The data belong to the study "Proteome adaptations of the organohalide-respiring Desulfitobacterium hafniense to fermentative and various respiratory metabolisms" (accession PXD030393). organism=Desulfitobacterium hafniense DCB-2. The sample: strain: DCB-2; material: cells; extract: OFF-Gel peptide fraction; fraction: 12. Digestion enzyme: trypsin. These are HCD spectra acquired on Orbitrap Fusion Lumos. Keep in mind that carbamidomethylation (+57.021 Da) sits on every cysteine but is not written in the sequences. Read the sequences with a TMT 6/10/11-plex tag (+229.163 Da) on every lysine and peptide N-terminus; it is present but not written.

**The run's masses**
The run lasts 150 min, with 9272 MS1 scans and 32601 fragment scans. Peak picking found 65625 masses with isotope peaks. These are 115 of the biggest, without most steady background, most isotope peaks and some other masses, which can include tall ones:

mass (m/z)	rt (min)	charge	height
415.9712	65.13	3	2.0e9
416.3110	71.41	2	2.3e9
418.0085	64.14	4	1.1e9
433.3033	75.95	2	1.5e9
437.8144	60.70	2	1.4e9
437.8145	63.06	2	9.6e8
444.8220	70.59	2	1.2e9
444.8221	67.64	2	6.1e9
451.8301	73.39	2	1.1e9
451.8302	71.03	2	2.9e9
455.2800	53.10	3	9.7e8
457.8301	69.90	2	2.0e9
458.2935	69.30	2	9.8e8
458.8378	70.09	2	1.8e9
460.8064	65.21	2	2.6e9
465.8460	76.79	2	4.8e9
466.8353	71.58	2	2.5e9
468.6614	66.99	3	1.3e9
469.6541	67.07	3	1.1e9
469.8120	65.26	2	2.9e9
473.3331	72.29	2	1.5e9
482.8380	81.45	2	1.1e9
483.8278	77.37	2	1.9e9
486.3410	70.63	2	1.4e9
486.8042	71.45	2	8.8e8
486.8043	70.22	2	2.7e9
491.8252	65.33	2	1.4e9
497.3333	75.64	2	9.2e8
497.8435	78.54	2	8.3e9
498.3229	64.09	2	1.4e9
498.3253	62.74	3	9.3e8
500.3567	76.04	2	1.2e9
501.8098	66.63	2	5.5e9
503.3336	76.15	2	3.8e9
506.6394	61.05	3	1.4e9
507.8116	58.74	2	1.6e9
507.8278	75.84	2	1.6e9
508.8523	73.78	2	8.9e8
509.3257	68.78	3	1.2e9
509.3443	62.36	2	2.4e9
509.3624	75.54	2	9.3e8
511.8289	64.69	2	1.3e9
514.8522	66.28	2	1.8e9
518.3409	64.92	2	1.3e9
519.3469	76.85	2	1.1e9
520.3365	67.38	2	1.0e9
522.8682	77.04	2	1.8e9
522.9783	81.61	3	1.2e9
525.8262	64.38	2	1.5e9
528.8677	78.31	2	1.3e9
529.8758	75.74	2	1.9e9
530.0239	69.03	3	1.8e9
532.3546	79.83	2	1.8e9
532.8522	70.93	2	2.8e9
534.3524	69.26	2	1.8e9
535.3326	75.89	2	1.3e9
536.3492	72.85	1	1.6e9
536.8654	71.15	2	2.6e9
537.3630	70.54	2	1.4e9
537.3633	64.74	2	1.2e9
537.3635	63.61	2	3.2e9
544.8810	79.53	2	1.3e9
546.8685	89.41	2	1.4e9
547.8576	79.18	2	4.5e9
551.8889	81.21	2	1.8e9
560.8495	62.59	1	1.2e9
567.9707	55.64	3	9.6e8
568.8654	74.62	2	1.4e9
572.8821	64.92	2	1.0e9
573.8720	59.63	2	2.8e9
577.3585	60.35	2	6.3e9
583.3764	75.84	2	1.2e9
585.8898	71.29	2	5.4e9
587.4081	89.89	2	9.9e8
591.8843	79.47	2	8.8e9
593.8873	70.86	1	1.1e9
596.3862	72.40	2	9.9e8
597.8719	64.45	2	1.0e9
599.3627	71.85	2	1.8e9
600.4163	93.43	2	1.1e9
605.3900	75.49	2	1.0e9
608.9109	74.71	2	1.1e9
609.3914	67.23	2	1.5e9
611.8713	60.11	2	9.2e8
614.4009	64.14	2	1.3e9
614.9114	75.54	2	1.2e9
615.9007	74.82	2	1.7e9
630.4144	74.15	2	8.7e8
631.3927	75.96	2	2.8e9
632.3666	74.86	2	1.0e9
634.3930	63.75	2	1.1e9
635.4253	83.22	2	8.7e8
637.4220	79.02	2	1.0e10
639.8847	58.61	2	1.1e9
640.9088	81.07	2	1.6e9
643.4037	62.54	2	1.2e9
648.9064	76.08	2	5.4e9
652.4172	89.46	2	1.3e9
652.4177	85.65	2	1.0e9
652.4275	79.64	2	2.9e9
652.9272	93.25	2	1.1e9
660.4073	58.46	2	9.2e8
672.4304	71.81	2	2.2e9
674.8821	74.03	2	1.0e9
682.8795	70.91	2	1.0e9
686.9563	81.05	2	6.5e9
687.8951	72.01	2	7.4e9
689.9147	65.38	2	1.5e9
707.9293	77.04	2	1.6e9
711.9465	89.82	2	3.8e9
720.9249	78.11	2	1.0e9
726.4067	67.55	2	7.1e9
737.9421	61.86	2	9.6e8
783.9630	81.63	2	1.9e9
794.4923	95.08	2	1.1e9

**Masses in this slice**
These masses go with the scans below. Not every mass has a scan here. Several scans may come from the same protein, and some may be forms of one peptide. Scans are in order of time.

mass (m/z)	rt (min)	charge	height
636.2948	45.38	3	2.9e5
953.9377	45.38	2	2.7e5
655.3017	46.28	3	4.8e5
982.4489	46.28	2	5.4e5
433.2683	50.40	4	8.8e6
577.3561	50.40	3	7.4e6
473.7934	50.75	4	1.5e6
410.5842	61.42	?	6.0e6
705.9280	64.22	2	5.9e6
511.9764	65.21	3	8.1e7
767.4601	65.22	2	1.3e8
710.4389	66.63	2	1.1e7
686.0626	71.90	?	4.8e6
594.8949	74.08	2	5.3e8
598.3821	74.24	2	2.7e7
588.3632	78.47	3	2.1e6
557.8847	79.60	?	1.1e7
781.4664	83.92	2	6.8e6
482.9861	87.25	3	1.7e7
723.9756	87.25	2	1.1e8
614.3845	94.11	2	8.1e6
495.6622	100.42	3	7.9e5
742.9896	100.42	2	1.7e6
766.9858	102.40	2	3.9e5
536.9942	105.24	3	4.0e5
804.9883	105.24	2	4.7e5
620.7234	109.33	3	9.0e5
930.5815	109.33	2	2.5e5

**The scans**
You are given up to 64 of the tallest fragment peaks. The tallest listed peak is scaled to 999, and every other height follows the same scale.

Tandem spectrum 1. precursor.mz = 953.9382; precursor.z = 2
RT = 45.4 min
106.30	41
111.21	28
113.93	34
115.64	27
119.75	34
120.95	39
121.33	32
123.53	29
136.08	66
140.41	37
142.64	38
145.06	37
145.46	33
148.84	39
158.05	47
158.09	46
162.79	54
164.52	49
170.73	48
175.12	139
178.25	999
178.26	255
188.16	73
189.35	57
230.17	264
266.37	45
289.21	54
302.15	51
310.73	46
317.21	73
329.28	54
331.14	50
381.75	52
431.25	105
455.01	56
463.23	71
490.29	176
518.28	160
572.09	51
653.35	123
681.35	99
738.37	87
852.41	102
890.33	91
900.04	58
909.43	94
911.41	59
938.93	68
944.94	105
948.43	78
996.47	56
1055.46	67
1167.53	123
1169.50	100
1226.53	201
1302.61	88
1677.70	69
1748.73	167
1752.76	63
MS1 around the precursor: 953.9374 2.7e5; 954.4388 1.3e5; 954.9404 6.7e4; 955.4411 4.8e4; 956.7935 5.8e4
Fragment ions:
175.12 → y1 +R
463.23 → y5
911.41 → y11
1055.46 → y13 +GS
1169.50 → y15 +GG
1226.53 → y16 +G
317.21 → b1 +S
431.25 → b3 +GG
518.28 → b4 +S
681.35 → b5 +Y
738.37 → b6 +G
852.41 → b8 +GG
909.43 → b9 +G
996.47 → b10 +S
1167.53 → b13 +GGG
158.09 → y1-NH3
302.15 → y3-NH3
289.21 → a1
490.29 → a4
653.35 → a5
944.94 → precursor-H2O^2
136.08 → imm Y
230.17 → tag ion
Shortlist:
1. SGGSYGGGGSGGGYGGGSGSR 99%

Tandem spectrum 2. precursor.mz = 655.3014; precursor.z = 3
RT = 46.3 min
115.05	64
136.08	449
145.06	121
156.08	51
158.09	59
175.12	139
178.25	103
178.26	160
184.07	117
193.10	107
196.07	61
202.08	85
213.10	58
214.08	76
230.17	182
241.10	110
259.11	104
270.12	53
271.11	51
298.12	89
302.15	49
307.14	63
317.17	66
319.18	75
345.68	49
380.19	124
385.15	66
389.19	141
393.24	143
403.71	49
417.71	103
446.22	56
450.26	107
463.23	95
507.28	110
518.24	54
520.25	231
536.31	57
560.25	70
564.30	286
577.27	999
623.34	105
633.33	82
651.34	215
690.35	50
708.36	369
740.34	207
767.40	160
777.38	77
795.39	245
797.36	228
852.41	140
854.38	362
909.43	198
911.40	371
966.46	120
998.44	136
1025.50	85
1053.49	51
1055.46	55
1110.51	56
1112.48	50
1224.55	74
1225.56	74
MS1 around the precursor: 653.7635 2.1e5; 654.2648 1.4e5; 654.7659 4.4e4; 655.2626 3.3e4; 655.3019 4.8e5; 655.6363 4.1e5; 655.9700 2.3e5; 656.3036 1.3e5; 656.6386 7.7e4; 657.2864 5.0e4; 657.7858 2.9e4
Relative to scan 1, this peptide measures about 57.02 Da heavier. Shared peaks include that scan's y1, y5, y11 and y13. Moved by the same mass: scan 1's b6 to 795.39 (b7 here), b8 to 909.43 (b9 here), b9 to 966.46 (b10 here), b10 to 1053.49 (b11 here), b13 to 1224.55 (b14 here).
Fragment ions:
175.12 → y1 +R
319.18 → y3 +GS
463.23 → y5 +GS
520.25 → y6 +G
577.27 → y7 +G
740.34 → y8 +Y
797.36 → y9 +G
854.38 → y10 +G
911.40 → y11 +G
998.44 → y12 +S
1055.46 → y13 +G
1112.48 → y14 +G
795.39 → b7
852.41 → b8 +G
909.43 → b9 +G
966.46 → b10 +G
1053.49 → b11 +S
1110.51 → b12 +G
1224.55 → b14 +GG
158.09 → y1-NH3
302.15 → y3-NH3
560.25 → y7-NH3
777.38 → b7-H2O
767.40 → a7
1025.50 → a11
115.05 → internal GG
145.06 → internal SG
184.07 → internal SGG-H2O
202.08 → internal SGG
259.11 → internal GGGS
136.08 → imm Y
230.17 → tag ion
1225.56 → b14 13C
Shortlist:
1. GSGGSYGGGGSGGGYGGGSGSR 90%
2. GSGGYSGGGGSGGGYGGGSGSR 5%

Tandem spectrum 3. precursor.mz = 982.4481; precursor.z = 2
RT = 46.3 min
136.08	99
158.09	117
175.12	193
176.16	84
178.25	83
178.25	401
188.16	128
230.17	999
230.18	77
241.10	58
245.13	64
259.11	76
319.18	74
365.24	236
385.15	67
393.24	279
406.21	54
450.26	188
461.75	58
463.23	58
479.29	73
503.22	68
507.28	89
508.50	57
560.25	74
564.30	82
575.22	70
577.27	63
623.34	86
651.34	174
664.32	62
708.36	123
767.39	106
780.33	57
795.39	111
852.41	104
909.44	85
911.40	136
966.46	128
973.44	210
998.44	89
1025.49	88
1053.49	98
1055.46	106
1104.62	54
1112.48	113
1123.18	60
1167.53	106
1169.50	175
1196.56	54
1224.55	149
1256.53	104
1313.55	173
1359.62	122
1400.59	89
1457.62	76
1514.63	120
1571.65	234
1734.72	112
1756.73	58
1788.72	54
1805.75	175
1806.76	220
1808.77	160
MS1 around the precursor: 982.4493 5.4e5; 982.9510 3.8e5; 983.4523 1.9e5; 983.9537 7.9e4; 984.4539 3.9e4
Same neutral mass as scan 2, in a different charge state and at about the same time. Shared peaks include that scan's y1, y3, y5, y7, y11, y12, y13 and y14.
Fragment ions:
175.12 → y1 +R
319.18 → y3 +GS
406.21 → y4 +S
463.23 → y5 +G
577.27 → y7 +GG
911.40 → y11
998.44 → y12 +S
1055.46 → y13 +G
1112.48 → y14 +G
1169.50 → y15 +G
795.39 → b7
852.41 → b8 +G
909.44 → b9 +G
966.46 → b10 +G
1053.49 → b11 +S
1167.53 → b13 +GG
1224.55 → b14 +G
158.09 → y1-NH3
245.13 → y2-NH3
503.22 → y6-NH3
560.25 → y7-NH3
780.33 → y9-NH3
767.39 → a7
1025.49 → a11
1196.56 → a14
973.44 → precursor-H2O^2
259.11 → internal GGGS
136.08 → imm Y
230.17 → tag ion
Shortlist:
1. GSGGSYGGGGSGGGYGGGSGSR 90%
2. GSGGYSGGGGSGGGYGGGSGSR 10%

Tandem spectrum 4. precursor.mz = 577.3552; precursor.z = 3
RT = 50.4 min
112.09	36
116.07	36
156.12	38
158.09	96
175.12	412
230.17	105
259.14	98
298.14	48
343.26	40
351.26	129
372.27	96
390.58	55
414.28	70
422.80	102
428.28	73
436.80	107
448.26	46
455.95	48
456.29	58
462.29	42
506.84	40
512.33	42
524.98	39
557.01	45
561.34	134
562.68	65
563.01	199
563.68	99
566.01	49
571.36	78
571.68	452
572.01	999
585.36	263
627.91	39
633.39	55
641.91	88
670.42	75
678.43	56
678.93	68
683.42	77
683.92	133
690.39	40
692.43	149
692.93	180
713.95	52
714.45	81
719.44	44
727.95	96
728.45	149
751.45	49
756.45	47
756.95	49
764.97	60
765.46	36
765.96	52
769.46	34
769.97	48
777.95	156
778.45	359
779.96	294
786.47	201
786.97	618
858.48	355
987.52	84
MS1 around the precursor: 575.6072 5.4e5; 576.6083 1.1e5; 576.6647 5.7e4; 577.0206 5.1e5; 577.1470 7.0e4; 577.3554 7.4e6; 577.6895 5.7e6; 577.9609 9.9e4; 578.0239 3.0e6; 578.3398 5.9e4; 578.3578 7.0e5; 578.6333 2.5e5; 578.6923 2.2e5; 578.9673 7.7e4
Fragment ions:
175.12 → y1 +R
448.26 → y4 +TAT
561.34 → y5 +I
690.39 → y6 +E
858.48 → y8 +PA
987.52 → y9 +E
372.27 → b2^2 +KR
436.80 → b3^2 +E
585.36 → b6^2 +PAE
641.91 → b7^2 +I
692.43 → b8^2 +T
727.95 → b9^2 +A
158.09 → y1-NH3
259.14 → y2-NH3
428.28 → b3-NH3^2
512.33 → b5-NH3^2
633.39 → b7-NH3^2
683.42 → b8-H2O^2
719.44 → b9-NH3^2
769.46 → b10-H2O^2
571.68 → precursor-NH3^3
298.14 → internal EPA
112.09 → imm R-NH3
230.17 → tag ion
692.93 → b8^2 13C
728.45 → b9^2 13C
769.97 → b10-H2O^2 13C
Shortlist:
1. KREPAEITATR 99%

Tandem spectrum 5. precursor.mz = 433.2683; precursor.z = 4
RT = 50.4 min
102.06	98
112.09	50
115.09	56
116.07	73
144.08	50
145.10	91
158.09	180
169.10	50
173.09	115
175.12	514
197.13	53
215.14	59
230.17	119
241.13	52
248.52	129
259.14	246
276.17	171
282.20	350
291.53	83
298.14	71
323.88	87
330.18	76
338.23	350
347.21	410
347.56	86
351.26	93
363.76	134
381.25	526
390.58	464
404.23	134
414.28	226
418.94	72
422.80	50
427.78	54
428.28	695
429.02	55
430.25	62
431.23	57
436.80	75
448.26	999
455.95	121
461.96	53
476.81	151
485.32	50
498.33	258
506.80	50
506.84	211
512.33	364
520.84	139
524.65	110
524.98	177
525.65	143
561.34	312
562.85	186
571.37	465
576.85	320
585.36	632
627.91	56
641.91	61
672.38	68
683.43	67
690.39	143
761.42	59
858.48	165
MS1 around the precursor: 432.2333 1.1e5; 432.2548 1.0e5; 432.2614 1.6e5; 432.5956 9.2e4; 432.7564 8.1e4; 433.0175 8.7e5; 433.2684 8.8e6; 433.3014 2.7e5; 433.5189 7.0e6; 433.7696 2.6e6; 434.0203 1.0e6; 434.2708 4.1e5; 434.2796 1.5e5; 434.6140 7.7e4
Same neutral mass as scan 4, in a different charge state and at about the same time. Shared peaks include that scan's b3^2, b6^2, b7^2, y1, y4, y5, y6 and y8.
Fragment ions:
175.12 → y1 +R
276.17 → y2 +T
347.21 → y3 +A
448.26 → y4 +T
561.34 → y5 +I
690.39 → y6 +E
761.42 → y7 +A
858.48 → y8 +P
248.52 → b2^3 +KR
436.80 → b3^2 +E
291.53 → b3^3
485.32 → b4^2 +P
323.88 → b4^3
520.84 → b5^2 +A
347.56 → b5^3
585.36 → b6^2 +E
390.58 → b6^3
641.91 → b7^2 +I
461.96 → b8^3 +T
158.09 → y1-NH3
259.14 → y2-NH3
330.18 → y3-NH3
430.25 → y4-H2O
431.23 → y4-NH3
672.38 → y6-H2O
363.76 → b2-NH3^2
428.28 → b3-NH3^2
476.81 → b4-NH3^2
512.33 → b5-NH3^2
576.85 → b6-NH3^2
683.43 → b8-H2O^2
429.02 → precursor-NH3^4
145.10 → internal TA-CO
169.10 → internal PA
173.09 → internal TA
197.13 → internal IT-H2O
215.14 → internal IT
298.14 → internal EPA
102.06 → imm E
112.09 → imm R-NH3
230.17 → tag ion
Shortlist:
1. KREPAEITATR 99%

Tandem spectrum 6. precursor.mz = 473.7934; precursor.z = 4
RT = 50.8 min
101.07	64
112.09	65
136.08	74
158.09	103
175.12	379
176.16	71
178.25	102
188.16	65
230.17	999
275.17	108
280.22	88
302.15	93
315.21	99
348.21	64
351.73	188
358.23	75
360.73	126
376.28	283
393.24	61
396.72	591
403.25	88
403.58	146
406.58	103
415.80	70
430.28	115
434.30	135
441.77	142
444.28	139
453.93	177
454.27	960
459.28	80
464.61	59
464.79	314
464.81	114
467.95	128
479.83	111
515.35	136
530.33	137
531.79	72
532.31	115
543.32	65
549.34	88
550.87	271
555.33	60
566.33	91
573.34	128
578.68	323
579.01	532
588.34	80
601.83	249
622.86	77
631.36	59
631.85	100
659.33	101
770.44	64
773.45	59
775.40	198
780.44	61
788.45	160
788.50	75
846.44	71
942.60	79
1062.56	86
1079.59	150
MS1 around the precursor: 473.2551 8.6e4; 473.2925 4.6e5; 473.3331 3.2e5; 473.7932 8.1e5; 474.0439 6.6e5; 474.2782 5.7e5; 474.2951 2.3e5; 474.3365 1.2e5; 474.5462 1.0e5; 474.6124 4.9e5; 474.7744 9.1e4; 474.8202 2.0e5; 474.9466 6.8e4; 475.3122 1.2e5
Fragment ions:
376.28 → y1 +K
415.80 → y3^2 +KP
479.83 → y4^2 +Q
515.35 → y5^2 +A
550.87 → y6^2 +A
393.24 → b1 +Y
549.34 → b2 +R
275.17 → b2^2
396.72 → b4^2 +QD
1062.56 → b7 +AAQ
531.79 → b7^2
532.31 → b2-NH3
775.40 → b4-NH3
846.44 → b5-NH3
101.07 → imm Q
112.09 → imm R-NH3
136.08 → imm Y
230.17 → tag ion
Shortlist:
1. YRQDAAQKPK 99%

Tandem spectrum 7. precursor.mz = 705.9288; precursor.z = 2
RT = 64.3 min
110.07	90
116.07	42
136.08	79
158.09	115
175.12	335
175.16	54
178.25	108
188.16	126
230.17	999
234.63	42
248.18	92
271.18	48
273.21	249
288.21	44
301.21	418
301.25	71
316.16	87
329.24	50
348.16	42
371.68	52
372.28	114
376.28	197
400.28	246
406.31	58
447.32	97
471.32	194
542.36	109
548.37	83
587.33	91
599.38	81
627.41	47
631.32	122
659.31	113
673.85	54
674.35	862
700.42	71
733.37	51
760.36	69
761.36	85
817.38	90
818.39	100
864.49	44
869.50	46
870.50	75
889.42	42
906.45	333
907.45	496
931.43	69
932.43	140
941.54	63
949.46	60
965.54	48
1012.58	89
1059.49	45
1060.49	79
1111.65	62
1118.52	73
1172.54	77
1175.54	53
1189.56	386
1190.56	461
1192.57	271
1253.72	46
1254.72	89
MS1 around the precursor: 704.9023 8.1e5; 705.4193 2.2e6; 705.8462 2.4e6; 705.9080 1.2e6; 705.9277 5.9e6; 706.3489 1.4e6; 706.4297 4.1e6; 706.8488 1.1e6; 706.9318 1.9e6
Fragment ions:
376.28 → y1 +K
447.32 → y2 +A
548.37 → y3 +T
869.50 → y6 +GTY
301.21 → b1 +A
400.28 → b2 +V
471.32 → b3 +A
542.36 → b4 +A
599.38 → b5 +G
700.42 → b6 +T
273.21 → a1
372.28 → a2
136.08 → imm Y
230.17 → tag ion
Shortlist:
1. AVAAGTYTAK 99%

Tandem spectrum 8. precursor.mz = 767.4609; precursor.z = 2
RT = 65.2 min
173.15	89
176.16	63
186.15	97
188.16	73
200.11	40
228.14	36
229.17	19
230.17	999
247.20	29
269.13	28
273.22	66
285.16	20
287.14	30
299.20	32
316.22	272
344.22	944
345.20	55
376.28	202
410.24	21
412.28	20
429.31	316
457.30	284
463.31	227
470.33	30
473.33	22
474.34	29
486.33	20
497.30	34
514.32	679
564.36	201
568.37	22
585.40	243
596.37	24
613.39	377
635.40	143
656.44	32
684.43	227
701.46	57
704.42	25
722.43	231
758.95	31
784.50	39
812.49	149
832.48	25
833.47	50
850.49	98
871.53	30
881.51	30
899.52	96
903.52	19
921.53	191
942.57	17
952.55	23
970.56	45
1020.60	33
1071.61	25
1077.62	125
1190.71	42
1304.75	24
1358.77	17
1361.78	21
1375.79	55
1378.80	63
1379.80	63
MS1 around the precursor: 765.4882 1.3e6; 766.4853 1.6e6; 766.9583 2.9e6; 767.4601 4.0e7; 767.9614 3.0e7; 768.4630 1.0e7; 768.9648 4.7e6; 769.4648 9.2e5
Fragment ions:
376.28 → y1 +K
463.31 → y2 +S
564.36 → y3 +T
635.40 → y4 +A
722.43 → y5 +S
850.49 → y6 +Q
921.53 → y7 +A
1020.60 → y8 +V
1077.62 → y9 +G
1190.71 → y10 +I
344.22 → b1 +N
457.30 → b2 +I
514.32 → b3 +G
613.39 → b4 +V
684.43 → b5 +A
812.49 → b6 +Q
899.52 → b7 +S
970.56 → b8 +A
1071.61 → b9 +T
704.42 → y5-H2O
832.48 → y6-H2O
833.47 → y6-NH3
903.52 → y7-H2O
497.30 → b3-NH3
596.37 → b4-NH3
881.51 → b7-H2O
952.55 → b8-H2O
316.22 → a1
429.31 → a2
486.33 → a3
585.40 → a4
656.44 → a5
784.50 → a6
871.53 → a7
942.57 → a8
758.95 → precursor-NH3^2
200.11 → internal AQ
228.14 → internal GVA
269.13 → internal AQS-H2O
287.14 → internal AQS
230.17 → tag ion
Shortlist:
1. NIGVAQSATSK 99%

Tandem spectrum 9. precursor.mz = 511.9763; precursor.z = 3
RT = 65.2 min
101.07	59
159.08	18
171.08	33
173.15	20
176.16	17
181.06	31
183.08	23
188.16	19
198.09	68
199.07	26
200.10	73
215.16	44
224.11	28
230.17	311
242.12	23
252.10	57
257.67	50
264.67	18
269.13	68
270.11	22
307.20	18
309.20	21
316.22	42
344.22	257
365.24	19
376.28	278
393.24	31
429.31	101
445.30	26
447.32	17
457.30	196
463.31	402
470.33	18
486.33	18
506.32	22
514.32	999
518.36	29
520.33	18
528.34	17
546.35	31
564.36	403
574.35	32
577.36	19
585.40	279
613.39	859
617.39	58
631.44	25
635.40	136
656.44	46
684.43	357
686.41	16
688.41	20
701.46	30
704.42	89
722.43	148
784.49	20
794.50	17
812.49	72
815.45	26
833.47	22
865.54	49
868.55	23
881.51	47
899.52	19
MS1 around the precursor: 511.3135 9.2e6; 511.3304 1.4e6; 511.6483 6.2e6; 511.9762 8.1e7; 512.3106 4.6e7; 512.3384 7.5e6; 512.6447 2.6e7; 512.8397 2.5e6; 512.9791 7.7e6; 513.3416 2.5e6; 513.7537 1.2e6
The same neutral mass as scan 8, at another charge and at about the same time. Shared peaks include scan 8's b5, b6, b7, y1, y2, y3, y4 and y5.
Fragment ions:
376.28 → y1 +K
463.31 → y2 +S
564.36 → y3 +T
635.40 → y4 +A
722.43 → y5 +S
344.22 → b1 +N
457.30 → b2 +I
514.32 → b3 +G
613.39 → b4 +V
684.43 → b5 +A
812.49 → b6 +Q
899.52 → b7 +S
445.30 → y2-H2O
546.35 → y3-H2O
617.39 → y4-H2O
309.20 → y4-H2O^2
704.42 → y5-H2O
833.47 → y6-NH3
881.51 → b7-H2O
316.22 → a1
429.31 → a2
486.33 → a3
585.40 → a4
656.44 → a5
784.49 → a6
159.08 → internal SA
200.10 → internal AQ
101.07 → imm Q
230.17 → tag ion
Shortlist:
1. NIGVAQSATSK 99%

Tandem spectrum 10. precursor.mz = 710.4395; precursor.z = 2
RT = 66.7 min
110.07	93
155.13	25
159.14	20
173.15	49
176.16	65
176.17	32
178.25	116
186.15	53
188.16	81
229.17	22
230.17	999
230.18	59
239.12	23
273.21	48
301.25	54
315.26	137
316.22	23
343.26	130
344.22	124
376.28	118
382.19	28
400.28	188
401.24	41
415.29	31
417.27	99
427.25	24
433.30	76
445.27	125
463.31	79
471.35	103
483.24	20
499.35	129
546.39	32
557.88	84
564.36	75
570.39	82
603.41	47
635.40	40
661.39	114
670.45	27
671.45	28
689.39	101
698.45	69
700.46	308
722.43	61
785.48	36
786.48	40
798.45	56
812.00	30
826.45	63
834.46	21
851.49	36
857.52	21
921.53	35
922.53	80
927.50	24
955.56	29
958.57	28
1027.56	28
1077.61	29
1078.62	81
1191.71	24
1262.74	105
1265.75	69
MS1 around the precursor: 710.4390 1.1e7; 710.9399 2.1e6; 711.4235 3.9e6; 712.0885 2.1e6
Against scan 9, this peptide measures about 114.04 Da lighter. The peaks in common include scan 9's y1, y2, y3, y4 and y5. Moved by the same mass: that scan's b2 to 343.26 (b1 here), b3 to 400.28 (b2 here), b4 to 499.35 (b3 here), b5 to 570.39 (b4 here), b6 to 698.45 (b5 here).
Fragment ions:
376.28 → y1 +K
463.31 → y2 +S
564.36 → y3 +T
635.40 → y4 +A
722.43 → y5 +S
921.53 → y7 +AQ
1077.61 → y9 +GV
343.26 → b1 +I
400.28 → b2 +G
499.35 → b3 +V
570.39 → b4 +A
698.45 → b5 +Q
785.48 → b6 +S
1027.56 → b9-NH3
315.26 → a1
471.35 → a3
670.45 → a5
230.17 → tag ion
Shortlist:
1. IGVAQSATSK 99%

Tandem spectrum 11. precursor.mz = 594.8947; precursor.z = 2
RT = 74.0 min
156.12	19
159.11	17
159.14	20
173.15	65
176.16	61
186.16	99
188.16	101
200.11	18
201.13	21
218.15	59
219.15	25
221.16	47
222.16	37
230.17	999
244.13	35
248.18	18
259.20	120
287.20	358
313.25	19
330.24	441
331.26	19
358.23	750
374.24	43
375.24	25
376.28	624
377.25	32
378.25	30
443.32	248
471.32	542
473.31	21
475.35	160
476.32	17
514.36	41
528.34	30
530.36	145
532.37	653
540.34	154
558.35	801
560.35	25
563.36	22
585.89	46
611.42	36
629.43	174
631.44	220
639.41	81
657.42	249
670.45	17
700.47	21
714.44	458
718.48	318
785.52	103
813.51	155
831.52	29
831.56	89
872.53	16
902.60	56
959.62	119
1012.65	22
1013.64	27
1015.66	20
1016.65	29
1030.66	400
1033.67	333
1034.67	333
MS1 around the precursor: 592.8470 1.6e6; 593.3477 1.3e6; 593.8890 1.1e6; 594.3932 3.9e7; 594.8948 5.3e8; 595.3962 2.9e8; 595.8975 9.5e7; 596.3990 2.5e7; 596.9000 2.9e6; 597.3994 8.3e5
Fragment ions:
376.28 → y1 +K
475.35 → y2 +V
532.37 → y3 +G
631.44 → y4 +V
718.48 → y5 +S
831.56 → y6 +L
902.60 → y7 +A
287.20 → b1 +G
358.23 → b2 +A
471.32 → b3 +L
558.35 → b4 +S
657.42 → b5 +V
714.44 → b6 +G
813.51 → b7 +V
514.36 → y3-H2O
700.47 → y5-H2O
540.34 → b4-H2O
639.41 → b5-H2O
259.20 → a1
330.24 → a2
443.32 → a3
530.36 → a4
629.43 → a5
785.52 → a7
585.89 → precursor-H2O^2
201.13 → internal LS
244.13 → internal SVG
230.17 → tag ion
Shortlist:
1. GALSVGVK 99%

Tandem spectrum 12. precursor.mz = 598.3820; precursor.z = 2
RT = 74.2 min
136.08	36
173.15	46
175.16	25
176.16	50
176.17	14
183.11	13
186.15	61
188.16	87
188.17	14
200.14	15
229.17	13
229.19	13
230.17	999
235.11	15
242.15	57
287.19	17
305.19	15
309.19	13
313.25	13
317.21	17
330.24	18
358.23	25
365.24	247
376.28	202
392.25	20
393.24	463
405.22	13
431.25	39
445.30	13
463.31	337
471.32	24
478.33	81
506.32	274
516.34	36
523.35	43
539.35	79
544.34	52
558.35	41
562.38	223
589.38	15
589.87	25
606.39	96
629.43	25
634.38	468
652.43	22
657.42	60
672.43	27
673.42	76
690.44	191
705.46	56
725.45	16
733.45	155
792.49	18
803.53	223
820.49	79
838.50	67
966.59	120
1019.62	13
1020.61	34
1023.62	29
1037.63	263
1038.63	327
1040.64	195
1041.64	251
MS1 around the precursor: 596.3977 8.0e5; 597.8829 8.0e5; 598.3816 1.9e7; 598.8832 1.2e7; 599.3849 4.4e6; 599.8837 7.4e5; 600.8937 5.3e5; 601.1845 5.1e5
Fragment ions:
376.28 → y1 +K
539.35 → y2 +Y
725.45 → y4 +SV
287.19 → b1 +G
358.23 → b2 +A
471.32 → b3 +L
558.35 → b4 +S
657.42 → b5 +V
820.49 → b6 +Y
330.24 → a2
629.43 → a5
792.49 → a6
589.38 → precursor-H2O^2
589.87 → precursor-NH3^2
136.08 → imm Y
230.17 → tag ion
Shortlist:
1. GALSVYK 80%
2. something unlisted 20%

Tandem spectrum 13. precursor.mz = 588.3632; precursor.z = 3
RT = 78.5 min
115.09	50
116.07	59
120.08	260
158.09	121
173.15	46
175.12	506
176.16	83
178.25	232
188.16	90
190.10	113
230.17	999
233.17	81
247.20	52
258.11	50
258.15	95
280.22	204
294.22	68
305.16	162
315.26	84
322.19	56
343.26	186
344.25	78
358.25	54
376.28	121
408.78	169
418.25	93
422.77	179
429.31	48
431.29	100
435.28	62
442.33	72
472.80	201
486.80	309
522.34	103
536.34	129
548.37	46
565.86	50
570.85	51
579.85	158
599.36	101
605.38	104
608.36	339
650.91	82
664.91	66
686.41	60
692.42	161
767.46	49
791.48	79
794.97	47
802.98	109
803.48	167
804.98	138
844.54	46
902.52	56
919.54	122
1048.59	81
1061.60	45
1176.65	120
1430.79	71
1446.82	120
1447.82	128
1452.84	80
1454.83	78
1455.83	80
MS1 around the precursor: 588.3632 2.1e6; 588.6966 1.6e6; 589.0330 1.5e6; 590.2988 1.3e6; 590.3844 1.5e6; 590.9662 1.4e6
Fragment ions:
175.12 → y1 +R
322.19 → y2 +F
435.28 → y3 +L
548.37 → y4 +I
605.38 → y5 +G
692.42 → y6 +S
791.48 → y7 +V
919.54 → y8 +Q
1048.59 → y9 +E
1176.65 → y10 +Q
294.22 → b1^2 +K
358.25 → b2^2 +Q
844.54 → b3 +E
422.77 → b3^2
486.80 → b4^2 +Q
536.34 → b5^2 +V
579.85 → b6^2 +S
608.36 → b7^2 +G
664.91 → b8^2 +I
158.09 → y1-NH3
305.16 → y2-NH3
418.25 → y3-NH3
902.52 → y8-NH3
570.85 → b6-H2O^2
599.36 → b7-H2O^2
258.11 → internal QE
258.15 → internal SGI
120.08 → imm F
230.17 → tag ion
Shortlist:
1. KQEQVSGILFR 99%

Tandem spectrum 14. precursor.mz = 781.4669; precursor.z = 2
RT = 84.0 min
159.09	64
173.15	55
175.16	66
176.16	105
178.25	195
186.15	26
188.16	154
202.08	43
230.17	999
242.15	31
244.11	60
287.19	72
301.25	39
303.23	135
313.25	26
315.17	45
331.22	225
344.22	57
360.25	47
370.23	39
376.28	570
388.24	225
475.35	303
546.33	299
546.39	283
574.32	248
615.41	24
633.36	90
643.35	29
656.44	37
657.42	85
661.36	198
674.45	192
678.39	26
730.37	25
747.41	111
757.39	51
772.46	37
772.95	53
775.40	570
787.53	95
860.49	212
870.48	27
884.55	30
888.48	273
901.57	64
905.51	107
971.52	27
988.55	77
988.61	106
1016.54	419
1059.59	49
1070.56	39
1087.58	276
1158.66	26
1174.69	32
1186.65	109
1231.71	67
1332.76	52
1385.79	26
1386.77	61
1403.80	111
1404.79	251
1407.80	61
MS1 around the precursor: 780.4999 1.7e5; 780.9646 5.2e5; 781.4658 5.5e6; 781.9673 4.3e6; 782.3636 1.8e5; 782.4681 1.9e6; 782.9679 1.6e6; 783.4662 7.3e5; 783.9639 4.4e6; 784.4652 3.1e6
Fragment ions:
376.28 → y1 +K
475.35 → y2 +V
546.39 → y3 +A
674.45 → y4 +Q
787.53 → y5 +L
901.57 → y6 +N
988.61 → y7 +S
1174.69 → y8 +W
1231.71 → y9 +G
331.22 → b1 +T
388.24 → b2 +G
574.32 → b3 +W
661.36 → b4 +S
775.40 → b5 +N
888.48 → b6 +L
1016.54 → b7 +Q
1087.58 → b8 +A
1186.65 → b9 +V
656.44 → y4-H2O
657.42 → y4-NH3
884.55 → y6-NH3
370.23 → b2-H2O
643.35 → b4-H2O
757.39 → b5-H2O
870.48 → b6-H2O
1070.56 → b8-NH3
303.23 → a1
360.25 → a2
546.33 → a3
633.36 → a4
747.41 → a5
860.49 → a6
988.55 → a7
1059.59 → a8
1158.66 → a9
772.46 → precursor-H2O^2
772.95 → precursor-NH3^2
202.08 → internal SN
242.15 → internal LQ
244.11 → internal GW
315.17 → internal SNL
159.09 → imm W
230.17 → tag ion
Shortlist:
1. TGWSNLQAVK 99%

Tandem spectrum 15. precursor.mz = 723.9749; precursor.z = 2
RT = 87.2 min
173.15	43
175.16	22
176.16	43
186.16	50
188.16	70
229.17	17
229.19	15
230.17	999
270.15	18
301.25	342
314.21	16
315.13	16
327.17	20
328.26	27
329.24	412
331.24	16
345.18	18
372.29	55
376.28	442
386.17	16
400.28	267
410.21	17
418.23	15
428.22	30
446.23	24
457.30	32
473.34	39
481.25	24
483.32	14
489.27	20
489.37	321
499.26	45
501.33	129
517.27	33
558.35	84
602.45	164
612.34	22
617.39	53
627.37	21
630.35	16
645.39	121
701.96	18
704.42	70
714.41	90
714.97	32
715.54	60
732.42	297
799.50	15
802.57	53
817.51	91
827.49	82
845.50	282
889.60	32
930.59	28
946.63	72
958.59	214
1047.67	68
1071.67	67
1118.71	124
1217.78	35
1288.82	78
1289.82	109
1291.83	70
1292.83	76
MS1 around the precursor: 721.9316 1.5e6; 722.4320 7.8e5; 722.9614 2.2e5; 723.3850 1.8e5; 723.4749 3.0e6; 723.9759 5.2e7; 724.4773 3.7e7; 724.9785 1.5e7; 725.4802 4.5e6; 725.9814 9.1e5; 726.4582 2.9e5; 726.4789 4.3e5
Fragment ions:
376.28 → y1 +K
489.37 → y2 +I
602.45 → y3 +I
715.54 → y4 +L
802.57 → y5 +S
889.60 → y6 +S
946.63 → y7 +G
1047.67 → y8 +T
1118.71 → y9 +A
329.24 → b1 +V
400.28 → b2 +A
501.33 → b3 +T
558.35 → b4 +G
645.39 → b5 +S
732.42 → b6 +S
845.50 → b7 +L
958.59 → b8 +I
1071.67 → b9 +I
483.32 → b3-H2O
627.37 → b5-H2O
714.41 → b6-H2O
827.49 → b7-H2O
301.25 → a1
372.29 → a2
473.34 → a3
617.39 → a5
704.42 → a6
817.51 → a7
930.59 → a8
714.97 → precursor-H2O^2
314.21 → internal SLI
345.18 → internal GSSL
230.17 → tag ion
Shortlist:
1. VATGSSLIIK 99%

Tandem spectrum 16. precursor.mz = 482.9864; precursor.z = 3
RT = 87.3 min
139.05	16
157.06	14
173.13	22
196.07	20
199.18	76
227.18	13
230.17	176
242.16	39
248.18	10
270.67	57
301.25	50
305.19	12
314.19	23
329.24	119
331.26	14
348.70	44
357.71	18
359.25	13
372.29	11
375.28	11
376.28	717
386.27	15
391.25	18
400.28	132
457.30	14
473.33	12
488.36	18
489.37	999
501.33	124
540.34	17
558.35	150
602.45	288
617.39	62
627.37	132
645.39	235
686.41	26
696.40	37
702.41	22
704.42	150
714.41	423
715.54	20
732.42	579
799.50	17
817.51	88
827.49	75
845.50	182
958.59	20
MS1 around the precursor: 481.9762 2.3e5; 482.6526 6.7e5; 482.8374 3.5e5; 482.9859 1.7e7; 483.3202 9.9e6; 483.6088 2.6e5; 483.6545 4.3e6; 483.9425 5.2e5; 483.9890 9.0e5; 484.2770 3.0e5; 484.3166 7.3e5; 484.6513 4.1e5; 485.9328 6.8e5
Same neutral mass as scan 15, at another charge and at about the same time. Shared peaks include that scan's b5, b6, b7, b8, y1, y2, y3 and y4.
Fragment ions:
376.28 → y1 +K
489.37 → y2 +I
602.45 → y3 +I
715.54 → y4 +L
329.24 → b1 +V
400.28 → b2 +A
501.33 → b3 +T
558.35 → b4 +G
645.39 → b5 +S
732.42 → b6 +S
845.50 → b7 +L
958.59 → b8 +I
359.25 → y1-NH3
540.34 → b4-H2O
627.37 → b5-H2O
714.41 → b6-H2O
827.49 → b7-H2O
301.25 → a1
372.29 → a2
473.33 → a3
617.39 → a5
704.42 → a6
817.51 → a7
199.18 → internal LI-CO
227.18 → internal LI
230.17 → tag ion
Shortlist:
1. VATGSSLIIK 99%

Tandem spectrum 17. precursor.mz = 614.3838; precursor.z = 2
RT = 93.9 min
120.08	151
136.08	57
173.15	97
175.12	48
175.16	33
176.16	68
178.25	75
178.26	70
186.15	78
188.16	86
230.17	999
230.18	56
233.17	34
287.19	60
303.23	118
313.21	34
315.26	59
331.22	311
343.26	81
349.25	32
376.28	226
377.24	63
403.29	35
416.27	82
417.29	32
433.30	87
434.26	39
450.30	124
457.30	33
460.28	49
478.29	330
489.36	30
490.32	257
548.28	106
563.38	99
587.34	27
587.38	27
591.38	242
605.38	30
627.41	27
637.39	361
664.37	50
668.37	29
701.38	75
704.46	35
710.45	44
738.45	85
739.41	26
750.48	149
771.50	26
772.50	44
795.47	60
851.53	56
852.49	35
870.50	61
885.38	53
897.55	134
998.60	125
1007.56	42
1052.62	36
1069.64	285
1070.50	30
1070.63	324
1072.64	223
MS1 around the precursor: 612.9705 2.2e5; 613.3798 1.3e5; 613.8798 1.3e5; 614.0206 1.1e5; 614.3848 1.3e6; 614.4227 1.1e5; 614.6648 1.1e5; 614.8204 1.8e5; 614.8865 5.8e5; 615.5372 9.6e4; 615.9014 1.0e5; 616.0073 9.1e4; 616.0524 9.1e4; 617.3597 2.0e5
Fragment ions:
376.28 → y1 +K
591.38 → y4 +SGA
738.45 → y5 +F
343.26 → b1 +L
490.32 → b2 +F
637.39 → b3 +F
852.49 → b6 +SGA
315.26 → a1
605.38 → precursor-H2O^2
120.08 → imm F
230.17 → tag ion
Shortlist:
1. LFFSGAK 30%
2. LFFSAGK 5%
3. something unlisted 65%

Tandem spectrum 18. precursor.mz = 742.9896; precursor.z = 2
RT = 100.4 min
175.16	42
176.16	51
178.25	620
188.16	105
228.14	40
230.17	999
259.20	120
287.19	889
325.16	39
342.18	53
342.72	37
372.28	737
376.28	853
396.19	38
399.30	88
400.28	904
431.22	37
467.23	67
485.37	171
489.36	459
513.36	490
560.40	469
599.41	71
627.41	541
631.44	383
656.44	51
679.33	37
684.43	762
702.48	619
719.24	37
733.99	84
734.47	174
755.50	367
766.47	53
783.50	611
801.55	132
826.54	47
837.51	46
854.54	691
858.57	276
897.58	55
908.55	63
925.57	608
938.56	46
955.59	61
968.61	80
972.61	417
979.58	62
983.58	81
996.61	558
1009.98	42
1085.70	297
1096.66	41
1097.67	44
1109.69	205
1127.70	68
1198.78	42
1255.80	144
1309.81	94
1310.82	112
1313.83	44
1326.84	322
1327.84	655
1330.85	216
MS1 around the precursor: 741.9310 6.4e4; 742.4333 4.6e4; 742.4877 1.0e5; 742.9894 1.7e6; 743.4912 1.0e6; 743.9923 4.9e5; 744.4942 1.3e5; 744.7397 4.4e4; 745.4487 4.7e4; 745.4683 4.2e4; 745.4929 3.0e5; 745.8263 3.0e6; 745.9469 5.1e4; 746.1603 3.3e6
Fragment ions:
376.28 → y1 +K
489.36 → y2 +L
560.40 → y3 +A
631.44 → y4 +A
702.48 → y5 +A
801.55 → y6 +V
858.57 → y7 +G
972.61 → y8 +N
1085.70 → y9 +I
1198.78 → y10 +I
287.19 → b1 +G
400.28 → b2 +I
513.36 → b3 +I
627.41 → b4 +N
684.43 → b5 +G
783.50 → b6 +V
854.54 → b7 +A
925.57 → b8 +A
996.61 → b9 +A
1109.69 → b10 +L
955.59 → y8-NH3
766.47 → b6-NH3
837.51 → b7-NH3
908.55 → b8-NH3
979.58 → b9-NH3
259.20 → a1
372.28 → a2
485.37 → a3
599.41 → a4
656.44 → a5
755.50 → a6
826.54 → a7
897.58 → a8
968.61 → a9
733.99 → precursor-H2O^2
734.47 → precursor-NH3^2
228.14 → internal IN
342.18 → internal NGVA
230.17 → tag ion
Shortlist:
1. GIINGVAAALK 99%

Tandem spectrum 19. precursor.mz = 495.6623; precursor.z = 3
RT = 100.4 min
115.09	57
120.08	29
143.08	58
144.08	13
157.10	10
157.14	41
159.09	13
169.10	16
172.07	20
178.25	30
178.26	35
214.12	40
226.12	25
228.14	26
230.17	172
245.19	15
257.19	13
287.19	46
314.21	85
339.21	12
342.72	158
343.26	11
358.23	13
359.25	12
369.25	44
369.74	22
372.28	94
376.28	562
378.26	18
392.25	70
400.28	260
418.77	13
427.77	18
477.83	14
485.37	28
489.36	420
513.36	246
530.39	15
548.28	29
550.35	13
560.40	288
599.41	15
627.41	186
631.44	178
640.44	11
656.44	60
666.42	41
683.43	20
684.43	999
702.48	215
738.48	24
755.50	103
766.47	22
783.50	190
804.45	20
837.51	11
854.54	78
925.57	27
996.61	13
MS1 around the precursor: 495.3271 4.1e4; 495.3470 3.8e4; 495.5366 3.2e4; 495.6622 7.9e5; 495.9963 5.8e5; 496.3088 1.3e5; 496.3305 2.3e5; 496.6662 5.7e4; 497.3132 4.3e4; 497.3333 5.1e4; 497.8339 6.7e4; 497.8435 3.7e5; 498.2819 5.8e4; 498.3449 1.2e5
Same neutral mass as scan 18, in a different charge state and at about the same time. Recurring here: scan 18's b7, b8, b9, y1, y2, y3, y4 and y5.
Fragment ions:
376.28 → y1 +K
489.36 → y2 +L
245.19 → y2^2
560.40 → y3 +A
631.44 → y4 +A
702.48 → y5 +A
287.19 → b1 +G
400.28 → b2 +I
513.36 → b3 +I
627.41 → b4 +N
684.43 → b5 +G
783.50 → b6 +V
854.54 → b7 +A
925.57 → b8 +A
996.61 → b9 +A
359.25 → y1-NH3
666.42 → b5-H2O
766.47 → b6-NH3
837.51 → b7-NH3
372.28 → a2
485.37 → a3
599.41 → a4
656.44 → a5
755.50 → a6
115.09 → internal AA-CO
143.08 → internal AA
144.08 → internal NG-CO
157.10 → internal GV
172.07 → internal NG
214.12 → internal AAA
228.14 → internal IN
230.17 → tag ion
Shortlist:
1. GIINGVAAALK 99%

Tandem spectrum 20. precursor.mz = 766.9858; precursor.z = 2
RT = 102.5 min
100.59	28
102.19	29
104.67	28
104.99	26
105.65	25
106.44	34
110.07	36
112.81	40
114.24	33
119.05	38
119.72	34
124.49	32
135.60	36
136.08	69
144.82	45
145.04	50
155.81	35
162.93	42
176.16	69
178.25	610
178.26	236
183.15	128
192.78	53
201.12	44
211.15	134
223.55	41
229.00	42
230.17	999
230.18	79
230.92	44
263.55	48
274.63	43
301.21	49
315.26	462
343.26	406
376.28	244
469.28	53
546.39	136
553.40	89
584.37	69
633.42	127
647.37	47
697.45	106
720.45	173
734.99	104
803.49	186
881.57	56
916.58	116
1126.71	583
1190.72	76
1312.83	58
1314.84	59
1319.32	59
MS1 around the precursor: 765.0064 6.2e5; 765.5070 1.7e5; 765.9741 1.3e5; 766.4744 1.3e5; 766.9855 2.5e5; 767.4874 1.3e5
Fragment ions:
376.28 → y1 +K
546.39 → y3 +GI
633.42 → y4 +S
720.45 → y5 +S
1190.72 → y9
343.26 → b1 +I
553.40 → b3 +PL
803.49 → y6-CH4SO
916.58 → y7-CH4SO
1126.71 → y9-CH4SO
315.26 → a1
734.99 → precursor-CH4SO^2
230.17 → tag ion
Shortlist:
1. IPLLM(ox)SSGIK 80%
2. something unlisted 20%

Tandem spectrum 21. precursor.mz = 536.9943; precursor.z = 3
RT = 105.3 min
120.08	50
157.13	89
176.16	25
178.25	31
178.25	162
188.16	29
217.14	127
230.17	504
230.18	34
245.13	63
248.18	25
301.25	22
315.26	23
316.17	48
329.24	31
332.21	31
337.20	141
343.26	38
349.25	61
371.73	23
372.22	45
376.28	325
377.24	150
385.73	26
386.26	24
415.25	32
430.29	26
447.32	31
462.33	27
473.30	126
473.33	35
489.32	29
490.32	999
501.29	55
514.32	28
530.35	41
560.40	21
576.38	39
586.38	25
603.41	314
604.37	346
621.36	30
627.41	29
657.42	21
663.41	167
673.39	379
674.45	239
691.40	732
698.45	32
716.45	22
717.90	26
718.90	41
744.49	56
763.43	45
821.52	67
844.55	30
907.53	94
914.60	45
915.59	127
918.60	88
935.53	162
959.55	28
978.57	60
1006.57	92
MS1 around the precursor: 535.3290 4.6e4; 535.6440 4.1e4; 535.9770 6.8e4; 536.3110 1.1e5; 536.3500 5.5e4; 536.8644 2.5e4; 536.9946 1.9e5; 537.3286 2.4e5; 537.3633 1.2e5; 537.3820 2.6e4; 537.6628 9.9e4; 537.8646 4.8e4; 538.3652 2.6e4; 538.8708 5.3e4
Fragment ions:
376.28 → y1 +K
603.41 → y3 +IN
674.45 → y4 +A
821.52 → y5 +F
377.24 → b1 +F
490.32 → b2 +L
604.37 → b3 +N
691.40 → b4 +S
935.53 → b6 +PF
1006.57 → b7 +A
473.30 → y2-NH3
586.38 → y3-NH3
657.42 → y4-NH3
673.39 → b4-H2O
349.25 → a1
462.33 → a2
576.38 → a3
663.41 → a4
907.53 → a6
978.57 → a7
217.14 → internal PF-CO
245.13 → internal PF
316.17 → internal PFA
120.08 → imm F
230.17 → tag ion
Shortlist:
1. FLNSPFAINK 99%

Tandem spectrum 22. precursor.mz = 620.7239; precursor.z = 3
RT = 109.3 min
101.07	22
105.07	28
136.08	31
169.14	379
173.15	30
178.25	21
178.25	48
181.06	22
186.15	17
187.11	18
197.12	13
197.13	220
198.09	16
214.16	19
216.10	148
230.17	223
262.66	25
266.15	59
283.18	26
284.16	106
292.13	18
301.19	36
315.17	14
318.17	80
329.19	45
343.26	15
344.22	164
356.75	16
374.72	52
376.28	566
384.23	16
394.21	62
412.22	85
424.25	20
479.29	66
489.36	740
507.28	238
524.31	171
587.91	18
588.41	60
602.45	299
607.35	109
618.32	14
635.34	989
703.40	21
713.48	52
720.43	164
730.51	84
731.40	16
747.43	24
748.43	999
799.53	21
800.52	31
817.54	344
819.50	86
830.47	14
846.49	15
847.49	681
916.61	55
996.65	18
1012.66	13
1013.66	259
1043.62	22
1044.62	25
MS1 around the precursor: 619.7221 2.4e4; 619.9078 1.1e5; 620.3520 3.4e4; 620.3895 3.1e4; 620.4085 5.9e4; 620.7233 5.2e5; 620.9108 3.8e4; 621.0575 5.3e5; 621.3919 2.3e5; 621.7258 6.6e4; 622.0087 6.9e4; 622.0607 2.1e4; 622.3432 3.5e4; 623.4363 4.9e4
Fragment ions:
376.28 → y1 +K
489.36 → y2 +L
602.45 → y3 +L
730.51 → y4 +Q
817.54 → y5 +S
916.61 → y6 +V
1013.66 → y7 +P
344.22 → b1 +N
507.28 → b2 +Y
635.34 → b3 +Q
748.43 → b4 +L
847.49 → b5 +V
1043.62 → b7 +PV
713.48 → y4-NH3
799.53 → y5-H2O
800.52 → y5-NH3
618.32 → b3-NH3
731.40 → b4-NH3
830.47 → b5-NH3
479.29 → a2
607.35 → a3
720.43 → a4
819.50 → a5
169.14 → internal VP-CO
187.11 → internal VS
197.13 → internal VP
198.09 → internal SQ-H2O
216.10 → internal SQ
266.15 → internal PVS-H2O
284.16 → internal PVS
292.13 → internal YQ
315.17 → internal VSQ
329.19 → internal SQL
412.22 → internal PVSQ
101.07 → imm Q
136.08 → imm Y
230.17 → tag ion
1044.62 → b7 13C
Shortlist:
1. NYQLVPVSQLLK 99%

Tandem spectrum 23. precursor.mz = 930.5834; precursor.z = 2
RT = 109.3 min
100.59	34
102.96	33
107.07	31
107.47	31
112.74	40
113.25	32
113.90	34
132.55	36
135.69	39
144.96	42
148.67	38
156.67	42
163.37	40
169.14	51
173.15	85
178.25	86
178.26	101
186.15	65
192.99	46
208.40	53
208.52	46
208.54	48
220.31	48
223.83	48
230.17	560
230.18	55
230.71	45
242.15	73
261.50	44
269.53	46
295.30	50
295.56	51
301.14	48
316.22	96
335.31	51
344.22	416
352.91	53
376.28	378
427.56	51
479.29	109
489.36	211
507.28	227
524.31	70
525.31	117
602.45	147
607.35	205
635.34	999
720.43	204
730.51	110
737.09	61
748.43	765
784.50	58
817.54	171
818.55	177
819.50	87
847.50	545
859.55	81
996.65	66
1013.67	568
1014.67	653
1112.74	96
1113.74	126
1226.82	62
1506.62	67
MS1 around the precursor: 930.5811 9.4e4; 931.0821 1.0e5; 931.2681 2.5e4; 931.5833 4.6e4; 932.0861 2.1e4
Same neutral mass as scan 22, in a different charge state and at about the same time. Shared peaks include that scan's b4, b5, y1, y2, y3, y4, y5 and y7.
Fragment ions:
376.28 → y1 +K
489.36 → y2 +L
602.45 → y3 +L
730.51 → y4 +Q
817.54 → y5 +S
1013.67 → y7 +PV
1112.74 → y8 +V
344.22 → b1 +N
507.28 → b2 +Y
635.34 → b3 +Q
748.43 → b4 +L
847.50 → b5 +V
316.22 → a1
479.29 → a2
607.35 → a3
720.43 → a4
819.50 → a5
242.15 → internal QL
525.31 → internal PVSQL
230.17 → tag ion
818.55 → y5 13C
1014.67 → y7 13C
1113.74 → y8 13C
Shortlist:
1. NYQLVPVSQLLK 99%

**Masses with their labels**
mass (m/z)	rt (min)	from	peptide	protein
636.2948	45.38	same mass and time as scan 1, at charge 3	SGGSYGGGGSGGGYGGGSGSR	KRT9 of Homo sapiens (or a close relative), a contaminant
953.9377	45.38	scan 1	SGGSYGGGGSGGGYGGGSGSR	KRT9 of Homo sapiens (or a close relative), a contaminant
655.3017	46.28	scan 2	GSGGSYGGGGSGGGYGGGSGSR	KRT9 of Homo sapiens (or a close relative), a contaminant
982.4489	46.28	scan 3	GSGGSYGGGGSGGGYGGGSGSR	KRT9 of Homo sapiens (or a close relative), a contaminant
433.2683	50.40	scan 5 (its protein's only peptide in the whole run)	KREPAEITATR	DUF3786 domain-containing protein (B8G1B1) (rests on one peptide)
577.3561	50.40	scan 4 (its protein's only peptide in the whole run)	KREPAEITATR	DUF3786 domain-containing protein (B8G1B1) (rests on one peptide)
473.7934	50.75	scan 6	YRQDAAQKPK	Uncharacterized protein (B8FV49)
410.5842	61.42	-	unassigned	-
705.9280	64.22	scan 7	AVAAGTYTAK	FMN-binding domain protein (B8FXY9)
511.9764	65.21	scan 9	NIGVAQSATSK	Extracellular solute-binding protein family 3 (B8FZM9)
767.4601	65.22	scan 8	NIGVAQSATSK	Extracellular solute-binding protein family 3 (B8FZM9)
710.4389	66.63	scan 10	IGVAQSATSK	Extracellular solute-binding protein family 3 (B8FZM9)
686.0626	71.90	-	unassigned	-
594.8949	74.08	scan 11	GALSVGVK	Extracellular solute-binding protein family 3 (B8FZM9)
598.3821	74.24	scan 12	GALSVYK (uncertain)	Uncharacterized protein (B8FV49), if the peptide is right
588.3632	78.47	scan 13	KQEQVSGILFR	Uncharacterized protein (B8FV49)
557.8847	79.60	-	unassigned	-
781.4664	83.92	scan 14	TGWSNLQAVK	FMN-binding domain protein (B8FXY9)
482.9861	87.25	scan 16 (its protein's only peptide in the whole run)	VATGSSLIIK	asnS (rests on one peptide)
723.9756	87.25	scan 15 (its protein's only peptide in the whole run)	VATGSSLIIK	asnS (rests on one peptide)
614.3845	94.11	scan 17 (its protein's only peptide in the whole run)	LFFSGAK (only a guess)	Uncharacterized protein (B8FVD8), if the peptide is right (rests on one peptide)
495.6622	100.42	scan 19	GIINGVAAALK	FMN-binding domain protein (B8FXY9)
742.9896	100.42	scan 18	GIINGVAAALK	FMN-binding domain protein (B8FXY9)
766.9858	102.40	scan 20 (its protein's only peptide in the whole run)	IPLLM(ox)SSGIK (uncertain)	RNA polymerase sigma factor (B8FQ25), if the peptide is right (rests on one peptide)
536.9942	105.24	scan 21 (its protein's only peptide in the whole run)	FLNSPFAINK	HAD superfamily hydrolase-like protein (B8FTU3) (rests on one peptide)
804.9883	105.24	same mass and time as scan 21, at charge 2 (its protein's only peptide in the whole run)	FLNSPFAINK	HAD superfamily hydrolase-like protein (B8FTU3) (rests on one peptide)
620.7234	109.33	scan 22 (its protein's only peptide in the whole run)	NYQLVPVSQLLK	Polysaccharide deacetylase (B8FYW2) (rests on one peptide)
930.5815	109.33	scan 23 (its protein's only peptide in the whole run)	NYQLVPVSQLLK	Polysaccharide deacetylase (B8FYW2) (rests on one peptide)

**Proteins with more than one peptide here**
- Scans 1, 2 and 3: 2 peptides of Keratin, type I cytoskeletal 9 (KRT9, P35527, Homo sapiens), a common contaminant. These scans cover residues 492-513 of its 623 residues.
- Scans 6 and 13: 2 peptides of Uncharacterized protein (Dhaf_0629, B8FV49). These scans cover residues 49-59 and 259-268 of its 528 residues. Scan 12 may belong here too.
- Scans 7, 14, 18 and 19: 3 peptides of FMN-binding domain protein (Dhaf_0025, B8FXY9). These scans cover residues 41-50, 116-126 and 437-446 of its 517 residues.
- Scans 8, 9, 10 and 11: 3 peptides of Extracellular solute-binding protein family 3 (Dhaf_1043, B8FZM9). These scans cover residues 55-62 and 167-177 of its 278 residues.